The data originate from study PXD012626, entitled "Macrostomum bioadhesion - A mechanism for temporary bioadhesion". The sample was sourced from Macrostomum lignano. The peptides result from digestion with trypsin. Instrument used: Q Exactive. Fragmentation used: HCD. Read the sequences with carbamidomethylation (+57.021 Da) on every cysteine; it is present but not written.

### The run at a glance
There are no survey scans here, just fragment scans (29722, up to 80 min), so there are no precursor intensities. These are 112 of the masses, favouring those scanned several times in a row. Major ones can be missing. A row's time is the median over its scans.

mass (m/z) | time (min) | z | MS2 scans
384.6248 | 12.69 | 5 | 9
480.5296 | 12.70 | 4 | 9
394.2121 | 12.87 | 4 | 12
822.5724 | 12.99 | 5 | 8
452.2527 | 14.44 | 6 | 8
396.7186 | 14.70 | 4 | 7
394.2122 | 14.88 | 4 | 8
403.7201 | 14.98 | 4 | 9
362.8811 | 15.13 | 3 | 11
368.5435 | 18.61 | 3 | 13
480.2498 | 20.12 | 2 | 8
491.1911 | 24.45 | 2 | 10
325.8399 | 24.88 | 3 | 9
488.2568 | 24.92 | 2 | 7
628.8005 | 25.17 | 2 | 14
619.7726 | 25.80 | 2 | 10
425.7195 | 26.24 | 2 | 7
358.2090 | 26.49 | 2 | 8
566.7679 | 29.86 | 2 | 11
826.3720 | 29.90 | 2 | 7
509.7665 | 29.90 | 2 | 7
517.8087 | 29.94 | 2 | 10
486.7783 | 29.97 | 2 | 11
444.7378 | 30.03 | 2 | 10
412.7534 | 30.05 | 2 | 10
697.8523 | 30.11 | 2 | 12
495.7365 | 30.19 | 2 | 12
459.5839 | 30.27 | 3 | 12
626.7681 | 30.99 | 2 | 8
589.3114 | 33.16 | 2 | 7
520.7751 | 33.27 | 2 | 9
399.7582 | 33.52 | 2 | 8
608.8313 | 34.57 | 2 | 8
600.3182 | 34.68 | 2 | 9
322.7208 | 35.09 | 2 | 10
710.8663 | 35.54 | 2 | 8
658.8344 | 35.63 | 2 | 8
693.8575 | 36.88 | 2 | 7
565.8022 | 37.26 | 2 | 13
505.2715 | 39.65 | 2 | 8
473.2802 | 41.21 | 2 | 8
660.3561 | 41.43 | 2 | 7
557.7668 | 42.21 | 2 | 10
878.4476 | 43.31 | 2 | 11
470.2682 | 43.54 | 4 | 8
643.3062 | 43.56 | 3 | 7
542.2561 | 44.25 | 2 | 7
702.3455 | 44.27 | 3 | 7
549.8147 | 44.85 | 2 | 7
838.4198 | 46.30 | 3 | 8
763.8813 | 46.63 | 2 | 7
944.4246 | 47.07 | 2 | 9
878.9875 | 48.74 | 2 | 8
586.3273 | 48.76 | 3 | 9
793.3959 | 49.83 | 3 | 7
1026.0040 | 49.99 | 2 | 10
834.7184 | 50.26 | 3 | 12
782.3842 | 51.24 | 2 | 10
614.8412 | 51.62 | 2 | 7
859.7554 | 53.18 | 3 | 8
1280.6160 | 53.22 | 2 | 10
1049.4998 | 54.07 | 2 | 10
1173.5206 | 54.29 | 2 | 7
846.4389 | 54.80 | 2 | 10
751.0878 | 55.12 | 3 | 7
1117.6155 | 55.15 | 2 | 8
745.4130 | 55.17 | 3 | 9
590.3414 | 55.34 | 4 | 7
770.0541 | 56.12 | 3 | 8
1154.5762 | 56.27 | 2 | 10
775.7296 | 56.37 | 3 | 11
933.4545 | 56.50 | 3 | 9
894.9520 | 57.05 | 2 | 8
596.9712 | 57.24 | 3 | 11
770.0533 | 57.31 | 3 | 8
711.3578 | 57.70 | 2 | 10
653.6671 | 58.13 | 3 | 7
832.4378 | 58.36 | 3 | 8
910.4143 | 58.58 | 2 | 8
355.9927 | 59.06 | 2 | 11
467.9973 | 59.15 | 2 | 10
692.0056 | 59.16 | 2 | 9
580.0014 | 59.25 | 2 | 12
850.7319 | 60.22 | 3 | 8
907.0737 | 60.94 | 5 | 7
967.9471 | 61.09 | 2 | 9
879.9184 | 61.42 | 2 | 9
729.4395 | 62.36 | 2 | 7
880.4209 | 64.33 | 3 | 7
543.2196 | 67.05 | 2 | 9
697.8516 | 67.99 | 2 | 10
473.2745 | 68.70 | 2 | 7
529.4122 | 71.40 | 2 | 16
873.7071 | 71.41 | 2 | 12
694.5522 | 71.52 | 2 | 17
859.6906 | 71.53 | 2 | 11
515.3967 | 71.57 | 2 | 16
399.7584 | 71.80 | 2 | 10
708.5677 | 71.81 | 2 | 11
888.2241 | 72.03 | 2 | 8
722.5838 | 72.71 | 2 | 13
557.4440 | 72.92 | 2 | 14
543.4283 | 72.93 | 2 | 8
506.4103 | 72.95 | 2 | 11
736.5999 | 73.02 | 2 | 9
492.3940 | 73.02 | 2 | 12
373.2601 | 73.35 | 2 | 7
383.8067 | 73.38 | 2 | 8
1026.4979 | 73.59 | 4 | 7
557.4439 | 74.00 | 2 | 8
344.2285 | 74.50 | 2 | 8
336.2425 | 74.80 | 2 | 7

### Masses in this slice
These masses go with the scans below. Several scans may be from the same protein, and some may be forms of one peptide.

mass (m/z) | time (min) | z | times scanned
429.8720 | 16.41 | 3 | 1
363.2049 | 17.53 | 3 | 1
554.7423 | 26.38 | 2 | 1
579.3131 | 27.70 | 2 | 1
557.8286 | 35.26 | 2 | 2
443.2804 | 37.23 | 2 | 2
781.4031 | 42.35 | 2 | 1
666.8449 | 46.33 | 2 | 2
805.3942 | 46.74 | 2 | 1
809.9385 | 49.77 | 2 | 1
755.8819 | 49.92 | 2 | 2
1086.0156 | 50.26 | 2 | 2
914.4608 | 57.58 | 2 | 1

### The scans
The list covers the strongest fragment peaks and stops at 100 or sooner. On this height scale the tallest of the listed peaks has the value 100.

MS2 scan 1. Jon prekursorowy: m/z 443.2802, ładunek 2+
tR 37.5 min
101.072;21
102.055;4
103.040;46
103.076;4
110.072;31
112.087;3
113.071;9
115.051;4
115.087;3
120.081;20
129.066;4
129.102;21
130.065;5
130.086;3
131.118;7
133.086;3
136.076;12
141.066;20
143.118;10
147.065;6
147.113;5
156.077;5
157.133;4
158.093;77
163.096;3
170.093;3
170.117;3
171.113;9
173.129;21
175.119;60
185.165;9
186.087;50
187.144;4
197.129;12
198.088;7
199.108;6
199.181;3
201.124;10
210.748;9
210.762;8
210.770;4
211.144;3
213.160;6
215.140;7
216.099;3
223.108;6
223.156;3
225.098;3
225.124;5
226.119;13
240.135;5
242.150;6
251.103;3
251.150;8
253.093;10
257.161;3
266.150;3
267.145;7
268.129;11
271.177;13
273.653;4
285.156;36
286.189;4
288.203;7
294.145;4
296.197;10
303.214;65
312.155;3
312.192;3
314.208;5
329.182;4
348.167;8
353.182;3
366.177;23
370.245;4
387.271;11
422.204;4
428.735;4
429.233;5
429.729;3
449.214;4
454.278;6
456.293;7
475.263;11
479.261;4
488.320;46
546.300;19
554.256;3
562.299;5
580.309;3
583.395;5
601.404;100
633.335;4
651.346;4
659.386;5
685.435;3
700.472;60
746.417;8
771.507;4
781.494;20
Best candidate: NAVLTVLR
Probability: 99%
Protein: Isocitrate dehydrogenase [NAD] subunit, mitochondrial (A0A1I8G1W1)
Marked peaks: 175.12 -> y1, 288.20 -> y2, 387.27 -> y3, 488.32 -> y4, 601.40 -> y5, 700.47 -> y6, 771.51 -> y7, 186.09 -> b2, 285.16 -> b3, 271.18 -> y2-NH3, 370.25 -> y3-NH3, 583.40 -> y5-H2O, 267.15 -> b3-H2O, 268.13 -> b3-NH3, 158.09 -> a2, 257.16 -> a3, 143.12 -> AV-CO internal, 171.11 -> AV internal, 173.13 -> TV-CO internal, 185.17 -> VL-CO internal, 187.14 -> LT-CO internal, 197.13 -> LT-H2O internal, 201.12 -> TV internal, 213.16 -> VL internal, 215.14 -> LT internal, 296.20 -> VLT-H2O internal, 314.21 -> VLT internal, 112.09 -> immonium R-NH3

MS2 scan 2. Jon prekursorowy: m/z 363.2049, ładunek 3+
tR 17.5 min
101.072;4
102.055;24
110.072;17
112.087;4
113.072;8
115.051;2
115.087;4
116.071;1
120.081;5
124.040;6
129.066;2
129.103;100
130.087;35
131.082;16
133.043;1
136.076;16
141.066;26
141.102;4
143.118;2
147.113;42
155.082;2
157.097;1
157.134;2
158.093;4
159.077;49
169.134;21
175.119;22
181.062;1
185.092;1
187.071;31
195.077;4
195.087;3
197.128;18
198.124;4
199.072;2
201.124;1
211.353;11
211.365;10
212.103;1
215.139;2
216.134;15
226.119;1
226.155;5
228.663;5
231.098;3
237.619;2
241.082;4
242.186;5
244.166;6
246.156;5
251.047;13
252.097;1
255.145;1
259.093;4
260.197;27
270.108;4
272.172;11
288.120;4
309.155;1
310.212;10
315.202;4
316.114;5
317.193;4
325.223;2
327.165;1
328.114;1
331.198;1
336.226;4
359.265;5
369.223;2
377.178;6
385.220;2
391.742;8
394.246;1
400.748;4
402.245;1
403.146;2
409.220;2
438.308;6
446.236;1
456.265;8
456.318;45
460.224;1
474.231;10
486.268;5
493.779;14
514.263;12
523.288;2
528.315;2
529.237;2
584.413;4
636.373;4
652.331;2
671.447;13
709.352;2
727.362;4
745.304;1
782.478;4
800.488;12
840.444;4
Best candidate: TGEESKPVLK
Probability: 99%
Protein: Sodium/potassium-transporting ATPase subunit alpha (A0A1I8G002)
Marked peaks: 147.11 -> y1, 260.20 -> y2, 359.27 -> y3, 456.32 -> y4, 228.66 -> y4^2, 584.41 -> y5, 671.45 -> y6, 336.23 -> y6^2, 800.49 -> y7, 400.75 -> y7^2, 493.78 -> y9^2, 159.08 -> b2, 288.12 -> b3, 129.10 -> y1-H2O, 130.09 -> y1-NH3, 242.19 -> y2-H2O, 438.31 -> y4-H2O, 782.48 -> y7-H2O, 391.74 -> y7-H2O^2, 456.27 -> y8-H2O^2, 141.07 -> b2-H2O, 270.11 -> b3-H2O, 131.08 -> a2, 310.21 -> PVL internal, 316.11 -> GEE internal, 325.22 -> KPV internal, 403.15 -> GEES internal, 102.06 -> immonium E

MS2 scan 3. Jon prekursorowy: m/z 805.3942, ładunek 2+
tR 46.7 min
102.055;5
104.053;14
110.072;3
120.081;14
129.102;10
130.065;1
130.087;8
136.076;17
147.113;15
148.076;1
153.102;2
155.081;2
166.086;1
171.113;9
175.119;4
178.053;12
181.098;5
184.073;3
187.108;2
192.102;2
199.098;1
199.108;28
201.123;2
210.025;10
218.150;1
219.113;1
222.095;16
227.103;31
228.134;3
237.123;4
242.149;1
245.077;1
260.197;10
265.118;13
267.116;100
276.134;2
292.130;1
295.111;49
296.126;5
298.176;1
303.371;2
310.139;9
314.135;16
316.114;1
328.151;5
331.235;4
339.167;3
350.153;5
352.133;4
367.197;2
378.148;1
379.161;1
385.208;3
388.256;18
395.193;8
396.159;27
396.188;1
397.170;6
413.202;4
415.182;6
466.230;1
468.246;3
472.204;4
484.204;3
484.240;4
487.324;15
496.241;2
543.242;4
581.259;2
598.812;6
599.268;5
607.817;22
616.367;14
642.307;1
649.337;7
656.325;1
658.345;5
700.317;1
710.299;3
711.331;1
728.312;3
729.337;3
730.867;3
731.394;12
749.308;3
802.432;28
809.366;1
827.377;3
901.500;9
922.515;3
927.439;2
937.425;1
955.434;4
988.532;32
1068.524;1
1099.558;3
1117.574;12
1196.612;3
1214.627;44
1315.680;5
Best candidate: MYTPESVADEVGAIK
Probability: 99%
Protein: Proteasome subunit alpha type (BOX15_Mlig009629g1, A0A267H5G8)
Marked peaks: 147.11 -> y1, 260.20 -> y2, 331.24 -> y3, 388.26 -> y4, 487.32 -> y5, 616.37 -> y6, 731.39 -> y7, 802.43 -> y8, 901.50 -> y9, 988.53 -> y10, 1117.57 -> y11, 1214.63 -> y12, 607.82 -> y12^2, 1315.68 -> y13, 658.35 -> y13^2, 295.11 -> b2, 396.16 -> b3, 129.10 -> y1-H2O, 130.09 -> y1-NH3, 1099.56 -> y11-H2O, 1196.61 -> y12-H2O, 598.81 -> y12-H2O^2, 649.34 -> y13-H2O^2, 730.87 -> y14-H2O^2, 378.15 -> b3-H2O, 267.12 -> a2, 171.11 -> VA internal, 181.10 -> TP-H2O internal, 187.11 -> SV internal, 199.11 -> TP internal, 227.10 -> PE internal, 228.13 -> VGA internal, 237.12 -> YT-CO internal, 242.15 -> GAI internal, 245.08 -> DE internal, 265.12 -> YT internal, 296.13 -> PES-H2O internal, 310.14 -> TPE-H2O internal, 314.14 -> PES internal, 316.11 -> ADE internal, 328.15 -> TPE internal, 413.20 -> PESV internal, 415.18 -> TPES internal, 484.24 -> PESVA internal, 599.27 -> PESVAD internal, 102.06 -> immonium E, 104.05 -> immonium M, 136.08 -> immonium Y

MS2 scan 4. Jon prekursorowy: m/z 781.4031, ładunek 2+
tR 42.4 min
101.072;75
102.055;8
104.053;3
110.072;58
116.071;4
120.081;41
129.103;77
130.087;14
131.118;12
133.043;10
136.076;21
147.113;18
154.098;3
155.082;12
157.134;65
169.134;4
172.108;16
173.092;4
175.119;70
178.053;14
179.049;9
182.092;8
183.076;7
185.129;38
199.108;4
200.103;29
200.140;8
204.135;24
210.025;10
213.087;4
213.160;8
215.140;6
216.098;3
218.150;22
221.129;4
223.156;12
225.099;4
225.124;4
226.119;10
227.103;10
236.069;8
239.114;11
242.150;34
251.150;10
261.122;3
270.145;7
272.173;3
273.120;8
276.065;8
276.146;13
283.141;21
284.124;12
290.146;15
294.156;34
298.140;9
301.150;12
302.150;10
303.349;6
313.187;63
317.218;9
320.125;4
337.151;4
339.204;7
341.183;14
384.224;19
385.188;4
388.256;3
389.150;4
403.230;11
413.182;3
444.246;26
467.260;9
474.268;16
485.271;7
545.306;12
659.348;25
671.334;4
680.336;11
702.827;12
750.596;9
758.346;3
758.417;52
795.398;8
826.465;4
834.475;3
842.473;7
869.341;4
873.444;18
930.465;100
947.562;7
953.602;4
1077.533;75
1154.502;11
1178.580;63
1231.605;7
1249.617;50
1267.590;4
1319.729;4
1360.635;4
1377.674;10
Best candidate: AIQATFGDVNAAIDR
Probability: 99%
Protein: Ubiquilin (BOX15_Mlig020448g3, A0A267FL94)
Marked peaks: 175.12 -> y1, 290.15 -> y2, 403.23 -> y3, 474.27 -> y4, 545.31 -> y5, 659.35 -> y6, 758.42 -> y7, 873.44 -> y8, 930.47 -> y9, 1077.53 -> y10, 1178.58 -> y11, 1249.62 -> y12, 1377.67 -> y13, 185.13 -> b2, 313.19 -> b3, 384.22 -> b4, 485.27 -> b5, 273.12 -> y2-NH3, 1231.61 -> y12-H2O, 680.34 -> y13-H2O^2, 467.26 -> b5-H2O, 157.13 -> a2, 155.08 -> AT-H2O internal, 172.11 -> QA-CO internal, 173.09 -> AT internal, 200.10 -> QA internal, 242.15 -> IQ internal, 283.14 -> QAT-H2O internal, 301.15 -> QAT internal, 320.13 -> FGD internal, 101.07 -> immonium Q, 120.08 -> immonium F

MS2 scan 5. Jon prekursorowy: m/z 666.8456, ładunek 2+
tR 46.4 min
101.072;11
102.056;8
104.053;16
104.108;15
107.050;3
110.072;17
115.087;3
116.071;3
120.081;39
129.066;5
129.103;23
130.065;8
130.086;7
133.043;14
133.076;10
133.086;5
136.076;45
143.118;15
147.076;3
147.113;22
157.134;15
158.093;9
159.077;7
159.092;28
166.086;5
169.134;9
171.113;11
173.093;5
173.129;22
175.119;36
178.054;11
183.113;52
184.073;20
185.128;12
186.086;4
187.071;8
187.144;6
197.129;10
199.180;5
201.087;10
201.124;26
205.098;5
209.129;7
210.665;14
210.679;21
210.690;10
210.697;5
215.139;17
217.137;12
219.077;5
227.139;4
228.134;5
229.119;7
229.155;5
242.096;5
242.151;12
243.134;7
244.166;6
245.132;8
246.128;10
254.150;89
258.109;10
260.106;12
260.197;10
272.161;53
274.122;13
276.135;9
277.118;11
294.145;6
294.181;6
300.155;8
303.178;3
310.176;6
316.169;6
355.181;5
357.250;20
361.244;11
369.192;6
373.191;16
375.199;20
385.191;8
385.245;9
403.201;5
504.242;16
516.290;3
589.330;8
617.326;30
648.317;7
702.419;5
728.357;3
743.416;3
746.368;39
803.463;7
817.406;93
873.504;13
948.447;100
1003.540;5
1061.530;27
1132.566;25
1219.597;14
Best candidate: LSALMAEIEAER
Probability: 99%
Protein: Proteasome subunit alpha type (BOX15_Mlig009629g1, A0A267H5G8)
Marked peaks: 175.12 -> y1, 375.20 -> y3, 504.24 -> y4, 617.33 -> y5, 746.37 -> y6, 817.41 -> y7, 948.45 -> y8, 1061.53 -> y9, 1132.57 -> y10, 1219.60 -> y11, 201.12 -> b2, 272.16 -> b3, 385.25 -> b4, 516.29 -> b5, 158.09 -> y1-NH3, 728.36 -> y6-H2O, 183.11 -> b2-H2O, 254.15 -> b3-H2O, 173.13 -> a2, 244.17 -> a3, 357.25 -> a4, 157.13 -> AL-CO internal, 159.08 -> SA internal, 173.09 -> AE-CO internal, 185.13 -> AL internal, 201.09 -> AE internal, 215.14 -> EI-CO internal, 217.14 -> LM-CO internal, 243.13 -> EI internal, 245.13 -> LM internal, 316.17 -> ALM internal, 403.20 -> SALM internal, 102.06 -> immonium E, 104.05 -> immonium M

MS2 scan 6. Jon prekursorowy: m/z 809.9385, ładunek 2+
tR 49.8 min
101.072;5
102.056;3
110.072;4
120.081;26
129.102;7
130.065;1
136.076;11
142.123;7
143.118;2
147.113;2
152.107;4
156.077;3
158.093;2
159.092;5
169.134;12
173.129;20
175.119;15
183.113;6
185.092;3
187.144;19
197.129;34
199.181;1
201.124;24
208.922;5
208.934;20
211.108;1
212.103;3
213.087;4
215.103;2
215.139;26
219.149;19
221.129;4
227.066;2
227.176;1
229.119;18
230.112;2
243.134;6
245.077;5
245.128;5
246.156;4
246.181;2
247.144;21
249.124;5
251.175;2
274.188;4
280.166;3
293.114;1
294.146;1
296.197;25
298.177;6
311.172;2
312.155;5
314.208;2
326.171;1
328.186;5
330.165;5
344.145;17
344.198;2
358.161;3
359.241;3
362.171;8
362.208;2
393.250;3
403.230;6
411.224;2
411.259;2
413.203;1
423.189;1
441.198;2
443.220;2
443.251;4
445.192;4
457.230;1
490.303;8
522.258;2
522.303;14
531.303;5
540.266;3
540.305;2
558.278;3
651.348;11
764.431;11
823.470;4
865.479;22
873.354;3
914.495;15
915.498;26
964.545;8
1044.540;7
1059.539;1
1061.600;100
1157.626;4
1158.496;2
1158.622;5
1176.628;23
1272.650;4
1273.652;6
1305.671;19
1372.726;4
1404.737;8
Best candidate: LTVEDPVTLEYIAR
Probability: 99%
Protein: Proteasome subunit alpha type (BOX15_Mlig009629g1, A0A267H5G8)
Marked peaks: 175.12 -> y1, 246.16 -> y2, 359.24 -> y3, 522.30 -> y4, 651.35 -> y5, 764.43 -> y6, 865.48 -> y7, 964.55 -> y8, 1061.60 -> y9, 531.30 -> y9^2, 1176.63 -> y10, 1305.67 -> y11, 1404.74 -> y12, 215.14 -> b2, 314.21 -> b3, 443.25 -> b4, 558.28 -> b5, 158.09 -> y1-NH3, 1158.62 -> y10-H2O, 197.13 -> b2-H2O, 296.20 -> b3-H2O, 540.27 -> b5-H2O, 187.14 -> a2, 173.13 -> TV-CO internal, 183.11 -> TV-H2O internal, 185.09 -> DP-CO internal, 201.12 -> TV internal, 211.11 -> VE-H2O internal, 213.09 -> DP internal, 227.07 -> ED-H2O internal, 229.12 -> VE internal, 243.13 -> LE internal, 245.08 -> ED internal, 280.17 -> PVT-H2O internal, 293.11 -> EY internal, 298.18 -> PVT internal, 312.16 -> DPV internal, 330.17 -> TVE internal, 344.15 -> VED internal, 411.26 -> PVTL internal, 413.20 -> DPVT internal, 441.20 -> VEDP internal, 445.19 -> TVED internal, 540.31 -> PVTLE internal, 102.06 -> immonium E, 136.08 -> immonium Y
Likely also present: TFLVWVGEEDHMR [z=2] - 249.12 -> b2, 362.21 -> b3, 443.22 -> y3, 873.35 -> y7, 1158.50 -> y9

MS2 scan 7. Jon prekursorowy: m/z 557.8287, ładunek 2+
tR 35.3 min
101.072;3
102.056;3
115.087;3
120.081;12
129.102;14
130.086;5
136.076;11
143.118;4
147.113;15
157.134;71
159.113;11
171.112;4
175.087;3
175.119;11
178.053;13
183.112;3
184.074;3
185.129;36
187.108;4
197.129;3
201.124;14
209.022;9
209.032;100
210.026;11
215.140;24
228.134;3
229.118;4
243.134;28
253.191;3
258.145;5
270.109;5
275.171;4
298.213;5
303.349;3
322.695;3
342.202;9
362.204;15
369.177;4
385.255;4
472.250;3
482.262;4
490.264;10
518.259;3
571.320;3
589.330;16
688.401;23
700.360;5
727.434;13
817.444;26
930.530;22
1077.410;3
Best candidate: AILEVVQSGAK
Probability: 99%
Protein: Proteasome subunit alpha type (BOX15_Mlig009629g1, A0A267H5G8)
Marked peaks: 147.11 -> y1, 275.17 -> y3, 362.20 -> y4, 490.26 -> y5, 589.33 -> y6, 688.40 -> y7, 817.44 -> y8, 930.53 -> y9, 185.13 -> b2, 298.21 -> b3, 129.10 -> y1-H2O, 130.09 -> y1-NH3, 201.12 -> y2-NH3, 258.15 -> y3-NH3, 472.25 -> y5-H2O, 571.32 -> y6-H2O, 157.13 -> a2, 215.14 -> LE-CO internal, 228.13 -> VQ internal, 229.12 -> EV internal, 243.13 -> LE internal, 342.20 -> LEV internal, 101.07 -> immonium Q, 102.06 -> immonium E

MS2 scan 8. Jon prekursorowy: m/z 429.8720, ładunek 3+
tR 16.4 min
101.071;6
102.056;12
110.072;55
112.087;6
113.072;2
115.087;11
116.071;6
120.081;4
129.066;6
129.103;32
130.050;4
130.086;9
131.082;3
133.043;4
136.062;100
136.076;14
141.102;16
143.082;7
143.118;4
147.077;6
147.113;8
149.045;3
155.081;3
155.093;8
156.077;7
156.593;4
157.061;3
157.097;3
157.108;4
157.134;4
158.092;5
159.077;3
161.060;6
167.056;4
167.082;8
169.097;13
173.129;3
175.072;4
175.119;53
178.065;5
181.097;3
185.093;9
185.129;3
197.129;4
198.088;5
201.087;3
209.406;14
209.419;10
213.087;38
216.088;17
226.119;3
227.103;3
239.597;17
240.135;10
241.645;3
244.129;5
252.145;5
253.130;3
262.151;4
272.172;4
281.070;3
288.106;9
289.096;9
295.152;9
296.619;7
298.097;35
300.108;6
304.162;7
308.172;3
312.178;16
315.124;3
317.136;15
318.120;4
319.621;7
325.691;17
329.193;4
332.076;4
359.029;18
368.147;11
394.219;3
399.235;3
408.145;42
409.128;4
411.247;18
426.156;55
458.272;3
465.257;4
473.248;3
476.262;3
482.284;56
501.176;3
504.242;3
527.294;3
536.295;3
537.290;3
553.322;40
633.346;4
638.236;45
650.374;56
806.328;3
Best candidate: HCQPDPAAVHR
Probability: 99%
Protein: 5'-3' exoribonuclease 1 (BOX15_Mlig004878g2, A0A267FA13)
Marked peaks: 175.12 -> y1, 312.18 -> y2, 156.59 -> y2^2, 411.25 -> y3, 482.28 -> y4, 241.65 -> y4^2, 553.32 -> y5, 650.37 -> y6, 325.69 -> y6^2, 298.10 -> b2, 426.16 -> b3, 638.24 -> b5, 319.62 -> b5^2, 368.15 -> b6^2, 806.33 -> b7, 157.11 -> y1-H2O, 158.09 -> y1-NH3, 295.15 -> y2-NH3, 394.22 -> y3-NH3, 465.26 -> y4-NH3, 536.30 -> y5-NH3, 633.35 -> y6-NH3, 408.15 -> b3-H2O, 409.13 -> b3-NH3, 115.09 -> AA-CO internal, 141.10 -> PA-CO internal, 143.08 -> AA internal, 169.10 -> PA internal, 185.09 -> PD-CO internal, 213.09 -> PD internal, 226.12 -> QP internal, 240.14 -> PAA internal, 289.10 -> CQ internal, 308.17 -> AVH internal, 476.26 -> PAAVH internal, 501.18 -> CQPD internal, 101.07 -> immonium Q, 110.07 -> immonium H, 112.09 -> immonium R-NH3, 133.04 -> immonium C(cam)

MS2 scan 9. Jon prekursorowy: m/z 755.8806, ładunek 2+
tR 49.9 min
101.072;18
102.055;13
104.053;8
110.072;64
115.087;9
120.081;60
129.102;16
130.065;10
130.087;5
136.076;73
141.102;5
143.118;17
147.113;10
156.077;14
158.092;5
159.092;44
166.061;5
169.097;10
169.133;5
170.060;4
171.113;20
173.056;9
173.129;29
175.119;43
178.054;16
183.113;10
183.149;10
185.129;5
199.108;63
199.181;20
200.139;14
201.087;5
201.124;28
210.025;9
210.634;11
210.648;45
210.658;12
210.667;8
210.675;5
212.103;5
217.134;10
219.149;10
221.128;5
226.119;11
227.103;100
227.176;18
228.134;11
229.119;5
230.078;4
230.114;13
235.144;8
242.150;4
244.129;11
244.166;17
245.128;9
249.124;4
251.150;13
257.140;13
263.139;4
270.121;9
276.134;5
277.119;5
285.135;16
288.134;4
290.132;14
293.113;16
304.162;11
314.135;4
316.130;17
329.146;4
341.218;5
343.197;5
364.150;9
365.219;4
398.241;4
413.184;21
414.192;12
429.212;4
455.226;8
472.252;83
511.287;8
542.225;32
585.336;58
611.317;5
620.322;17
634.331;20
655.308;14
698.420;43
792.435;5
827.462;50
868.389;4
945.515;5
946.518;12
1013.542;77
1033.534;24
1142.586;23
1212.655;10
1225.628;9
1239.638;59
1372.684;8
Best candidate: DGVPEWEILPAER
Probability: 99%
Protein: Proteasome subunit alpha type (BOX15_Mlig009629g1, A0A267H5G8)
Marked peaks: 175.12 -> y1, 304.16 -> y2, 472.25 -> y4, 585.34 -> y5, 698.42 -> y6, 827.46 -> y7, 1013.54 -> y8, 1142.59 -> y9, 1239.64 -> y10, 620.32 -> y10^2, 173.06 -> b2, 158.09 -> y1-NH3, 455.23 -> y4-NH3, 611.32 -> y10-H2O^2, 244.13 -> a3, 413.18 -> PEW internal, 429.21 -> WEI internal, 542.23 -> PEWE internal, 655.31 -> PEWEI internal, 102.06 -> immonium E, 159.09 -> immonium W

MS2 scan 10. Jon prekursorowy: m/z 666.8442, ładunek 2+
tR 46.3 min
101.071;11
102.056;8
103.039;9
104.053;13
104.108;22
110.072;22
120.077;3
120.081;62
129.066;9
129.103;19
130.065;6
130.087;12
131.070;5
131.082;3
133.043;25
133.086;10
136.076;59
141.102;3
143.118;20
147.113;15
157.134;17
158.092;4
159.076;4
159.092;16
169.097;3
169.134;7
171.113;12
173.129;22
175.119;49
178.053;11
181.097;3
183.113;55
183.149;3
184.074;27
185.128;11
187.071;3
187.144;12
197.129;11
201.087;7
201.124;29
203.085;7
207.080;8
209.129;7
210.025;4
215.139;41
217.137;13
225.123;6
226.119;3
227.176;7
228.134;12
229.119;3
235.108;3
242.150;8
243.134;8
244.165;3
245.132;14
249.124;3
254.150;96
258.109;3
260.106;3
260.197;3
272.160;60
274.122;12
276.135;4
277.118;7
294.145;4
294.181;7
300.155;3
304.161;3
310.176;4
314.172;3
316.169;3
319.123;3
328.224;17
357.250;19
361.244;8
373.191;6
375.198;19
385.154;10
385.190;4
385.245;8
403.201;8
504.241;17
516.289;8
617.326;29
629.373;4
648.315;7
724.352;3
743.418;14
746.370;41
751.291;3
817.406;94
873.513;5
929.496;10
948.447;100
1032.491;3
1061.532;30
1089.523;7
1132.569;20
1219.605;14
Same precursor as scan 5 and at about the same time. Recurring here: scan 5's y4, y5, y6, y7, y8, y9, y10 and y11.
Best candidate: LSALMAEIEAER
Probability: 99%
Protein: Proteasome subunit alpha type (BOX15_Mlig009629g1, A0A267H5G8)
Marked peaks: 175.12 -> y1, 304.16 -> y2, 375.20 -> y3, 504.24 -> y4, 617.33 -> y5, 746.37 -> y6, 817.41 -> y7, 948.45 -> y8, 1061.53 -> y9, 1132.57 -> y10, 1219.61 -> y11, 201.12 -> b2, 272.16 -> b3, 385.25 -> b4, 516.29 -> b5, 158.09 -> y1-NH3, 183.11 -> b2-H2O, 254.15 -> b3-H2O, 173.13 -> a2, 244.17 -> a3, 357.25 -> a4, 131.08 -> SA-CO internal, 157.13 -> AL-CO internal, 159.08 -> SA internal, 185.13 -> AL internal, 201.09 -> AE internal, 203.09 -> MA internal, 215.14 -> EI-CO internal, 217.14 -> LM-CO internal, 225.12 -> EI-H2O internal, 243.13 -> EI internal, 245.13 -> LM internal, 314.17 -> AEI internal, 316.17 -> ALM internal, 403.20 -> SALM internal, 102.06 -> immonium E, 104.05 -> immonium M

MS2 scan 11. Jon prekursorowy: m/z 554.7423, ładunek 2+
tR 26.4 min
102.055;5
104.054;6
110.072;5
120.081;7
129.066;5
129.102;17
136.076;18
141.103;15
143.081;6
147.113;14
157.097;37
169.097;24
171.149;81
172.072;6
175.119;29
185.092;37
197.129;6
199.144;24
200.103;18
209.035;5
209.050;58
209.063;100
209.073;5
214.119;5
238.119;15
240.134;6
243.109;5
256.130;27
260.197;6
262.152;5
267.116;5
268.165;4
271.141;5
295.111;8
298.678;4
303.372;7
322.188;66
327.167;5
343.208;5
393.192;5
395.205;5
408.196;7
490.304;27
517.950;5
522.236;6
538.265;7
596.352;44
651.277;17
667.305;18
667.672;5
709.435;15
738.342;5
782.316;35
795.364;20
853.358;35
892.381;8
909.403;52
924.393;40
Best candidate: SPAAMEEMSR
Probability: 99%
Protein: Ubiquilin (BOX15_Mlig020448g3, A0A267FL94)
Marked peaks: 175.12 -> y1, 262.15 -> y2, 393.19 -> y3, 522.24 -> y4, 651.28 -> y5, 782.32 -> y6, 853.36 -> y7, 924.39 -> y8, 185.09 -> b2, 256.13 -> b3, 327.17 -> b4, 238.12 -> b3-H2O, 157.10 -> a2, 240.13 -> PAA internal, 102.06 -> immonium E, 104.05 -> immonium M

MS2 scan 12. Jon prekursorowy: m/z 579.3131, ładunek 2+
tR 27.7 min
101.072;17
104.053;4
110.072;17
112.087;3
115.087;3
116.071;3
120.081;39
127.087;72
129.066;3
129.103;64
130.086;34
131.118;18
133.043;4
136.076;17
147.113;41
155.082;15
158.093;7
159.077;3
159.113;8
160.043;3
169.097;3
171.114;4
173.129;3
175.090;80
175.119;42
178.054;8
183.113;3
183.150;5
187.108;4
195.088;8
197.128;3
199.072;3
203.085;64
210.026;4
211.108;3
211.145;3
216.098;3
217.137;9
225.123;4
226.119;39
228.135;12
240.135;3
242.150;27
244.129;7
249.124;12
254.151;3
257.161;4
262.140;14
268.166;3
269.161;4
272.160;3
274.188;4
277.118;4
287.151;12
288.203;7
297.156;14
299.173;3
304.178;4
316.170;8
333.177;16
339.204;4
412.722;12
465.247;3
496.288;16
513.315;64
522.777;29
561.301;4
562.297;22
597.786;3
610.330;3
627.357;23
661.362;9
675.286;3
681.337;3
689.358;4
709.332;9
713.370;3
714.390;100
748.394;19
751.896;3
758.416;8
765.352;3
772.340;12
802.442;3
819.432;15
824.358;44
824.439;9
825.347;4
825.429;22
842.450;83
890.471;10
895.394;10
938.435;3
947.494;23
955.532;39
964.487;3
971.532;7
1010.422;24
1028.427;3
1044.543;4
Best candidate: AMIQSNPQLR
Probability: 90%
Protein: Ubiquilin (BOX15_Mlig020448g3, A0A267FL94)
Marked peaks: 175.12 -> y1, 288.20 -> y2, 513.32 -> y4, 627.36 -> y5, 714.39 -> y6, 842.45 -> y7, 955.53 -> y8, 203.09 -> b2, 316.17 -> b3, 158.09 -> y1-NH3, 496.29 -> y4-NH3, 610.33 -> y5-NH3, 824.44 -> y7-H2O, 825.43 -> y7-NH3, 412.72 -> y7-H2O^2, 175.09 -> a2, 339.20 -> PQL internal, 101.07 -> immonium Q, 104.05 -> immonium M, 112.09 -> immonium R-NH3

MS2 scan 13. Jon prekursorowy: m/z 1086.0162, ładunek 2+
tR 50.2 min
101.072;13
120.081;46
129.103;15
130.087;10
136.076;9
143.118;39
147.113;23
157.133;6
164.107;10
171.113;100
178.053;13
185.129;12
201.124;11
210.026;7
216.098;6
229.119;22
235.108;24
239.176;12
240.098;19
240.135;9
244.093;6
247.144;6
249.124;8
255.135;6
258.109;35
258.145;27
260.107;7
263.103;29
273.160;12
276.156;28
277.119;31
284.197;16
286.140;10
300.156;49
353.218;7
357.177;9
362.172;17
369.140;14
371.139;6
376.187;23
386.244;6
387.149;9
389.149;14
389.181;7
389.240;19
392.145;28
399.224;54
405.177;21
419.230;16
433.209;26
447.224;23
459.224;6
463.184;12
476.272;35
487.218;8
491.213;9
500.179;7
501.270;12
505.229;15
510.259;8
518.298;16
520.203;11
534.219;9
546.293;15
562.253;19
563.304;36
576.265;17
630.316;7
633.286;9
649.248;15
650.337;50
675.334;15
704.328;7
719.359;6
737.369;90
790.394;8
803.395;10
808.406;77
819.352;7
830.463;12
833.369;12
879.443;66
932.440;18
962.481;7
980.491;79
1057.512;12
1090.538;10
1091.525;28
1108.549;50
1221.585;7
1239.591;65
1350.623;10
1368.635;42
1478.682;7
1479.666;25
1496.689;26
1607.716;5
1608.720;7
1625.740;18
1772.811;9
Best candidate: unknown

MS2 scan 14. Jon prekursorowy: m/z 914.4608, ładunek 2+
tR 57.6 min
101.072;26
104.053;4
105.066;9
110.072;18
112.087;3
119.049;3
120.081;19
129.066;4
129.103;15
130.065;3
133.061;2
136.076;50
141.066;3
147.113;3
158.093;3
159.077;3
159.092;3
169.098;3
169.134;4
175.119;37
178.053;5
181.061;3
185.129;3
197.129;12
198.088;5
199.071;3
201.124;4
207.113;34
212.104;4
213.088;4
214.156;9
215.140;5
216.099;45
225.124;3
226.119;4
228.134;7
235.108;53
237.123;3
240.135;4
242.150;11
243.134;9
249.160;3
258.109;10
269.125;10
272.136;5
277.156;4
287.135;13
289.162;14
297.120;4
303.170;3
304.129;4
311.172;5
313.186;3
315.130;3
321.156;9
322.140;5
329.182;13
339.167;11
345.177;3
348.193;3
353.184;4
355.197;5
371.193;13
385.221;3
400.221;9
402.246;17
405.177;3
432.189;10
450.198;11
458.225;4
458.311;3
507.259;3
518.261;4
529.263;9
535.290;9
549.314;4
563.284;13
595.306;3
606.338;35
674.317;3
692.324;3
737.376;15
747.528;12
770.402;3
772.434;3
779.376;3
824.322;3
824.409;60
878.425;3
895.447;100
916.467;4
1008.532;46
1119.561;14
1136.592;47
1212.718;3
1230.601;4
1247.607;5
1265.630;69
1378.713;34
Best candidate: YASQLEQLASMGFLNR
Probability: 99%
Protein: Ubiquilin (BOX15_Mlig020448g3, A0A267FL94)
Marked peaks: 175.12 -> y1, 289.16 -> y2, 402.25 -> y3, 549.31 -> y4, 606.34 -> y5, 737.38 -> y6, 824.41 -> y7, 895.45 -> y8, 1008.53 -> y9, 1136.59 -> y10, 1265.63 -> y11, 1378.71 -> y12, 235.11 -> b2, 322.14 -> b3, 450.20 -> b4, 563.28 -> b5, 692.32 -> b6, 158.09 -> y1-NH3, 272.14 -> y2-NH3, 385.22 -> y3-NH3, 878.43 -> y8-NH3, 1119.56 -> y10-NH3, 304.13 -> b3-H2O, 432.19 -> b4-H2O, 674.32 -> b6-H2O, 207.11 -> a2, 535.29 -> a5, 141.07 -> AS-H2O internal, 159.08 -> AS internal, 185.13 -> LA internal, 198.09 -> SQ-H2O internal, 214.16 -> QL-CO internal, 215.14 -> LE-CO internal, 216.10 -> SQ internal, 225.12 -> LE-H2O internal, 228.13 -> LN internal, 242.15 -> QL internal, 243.13 -> LE internal, 258.11 -> EQ internal, 269.13 -> ASQ-H2O internal, 287.14 -> ASQ internal, 311.17 -> SQL-H2O internal, 313.19 -> QLA internal, 329.18 -> SQL internal, 353.18 -> QLE-H2O internal, 371.19 -> QLE internal, 400.22 -> ASQL internal, 458.23 -> SQLE internal, 101.07 -> immonium Q, 104.05 -> immonium M, 112.09 -> immonium R-NH3, 120.08 -> immonium F, 136.08 -> immonium Y

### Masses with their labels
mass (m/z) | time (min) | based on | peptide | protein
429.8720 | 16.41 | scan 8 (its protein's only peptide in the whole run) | HCQPDPAAVHR | 5'-3' exoribonuclease 1 (A0A267FA13) (rests on one peptide)
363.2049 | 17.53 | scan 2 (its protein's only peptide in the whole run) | TGEESKPVLK | Sodium/potassium-transporting ATPase subunit alpha (A0A1I8G002) (rests on one peptide)
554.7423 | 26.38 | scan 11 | SPAAMEEMSR | Ubiquilin (A0A267FL94)
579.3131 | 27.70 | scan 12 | AMIQSNPQLR | Ubiquilin (A0A267FL94)
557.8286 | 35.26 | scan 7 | AILEVVQSGAK | Proteasome subunit alpha type (A0A267H5G8)
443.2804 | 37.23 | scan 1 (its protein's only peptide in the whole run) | NAVLTVLR | Isocitrate dehydrogenase [NAD] subunit, mitochondrial (A0A1I8G1W1) (rests on one peptide)
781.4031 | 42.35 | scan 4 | AIQATFGDVNAAIDR | Ubiquilin (A0A267FL94)
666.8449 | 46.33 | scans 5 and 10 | LSALMAEIEAER | Proteasome subunit alpha type (A0A267H5G8)
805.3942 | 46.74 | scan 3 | MYTPESVADEVGAIK | Proteasome subunit alpha type (A0A267H5G8)
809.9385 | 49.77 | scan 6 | LTVEDPVTLEYIAR | Proteasome subunit alpha type (A0A267H5G8)
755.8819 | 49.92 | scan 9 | DGVPEWEILPAER | Proteasome subunit alpha type (A0A267H5G8)
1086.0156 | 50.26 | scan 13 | no label | -
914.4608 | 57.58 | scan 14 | YASQLEQLASMGFLNR | Ubiquilin (A0A267FL94)

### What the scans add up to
- Scans 3, 5, 6, 7, 9 and 10: 5 peptides of Proteasome subunit alpha type (BOX15_Mlig009629g1, A0A267H5G8). These scans cover residues 103-116, 182-196, 201-211 and 222-246 of its 258 residues.
- Scans 4, 11, 12 and 14: 4 peptides of Ubiquilin (BOX15_Mlig020448g3, A0A267FL94). These scans cover residues 169-178, 206-215, 491-506 and 512-526 of its 533 residues.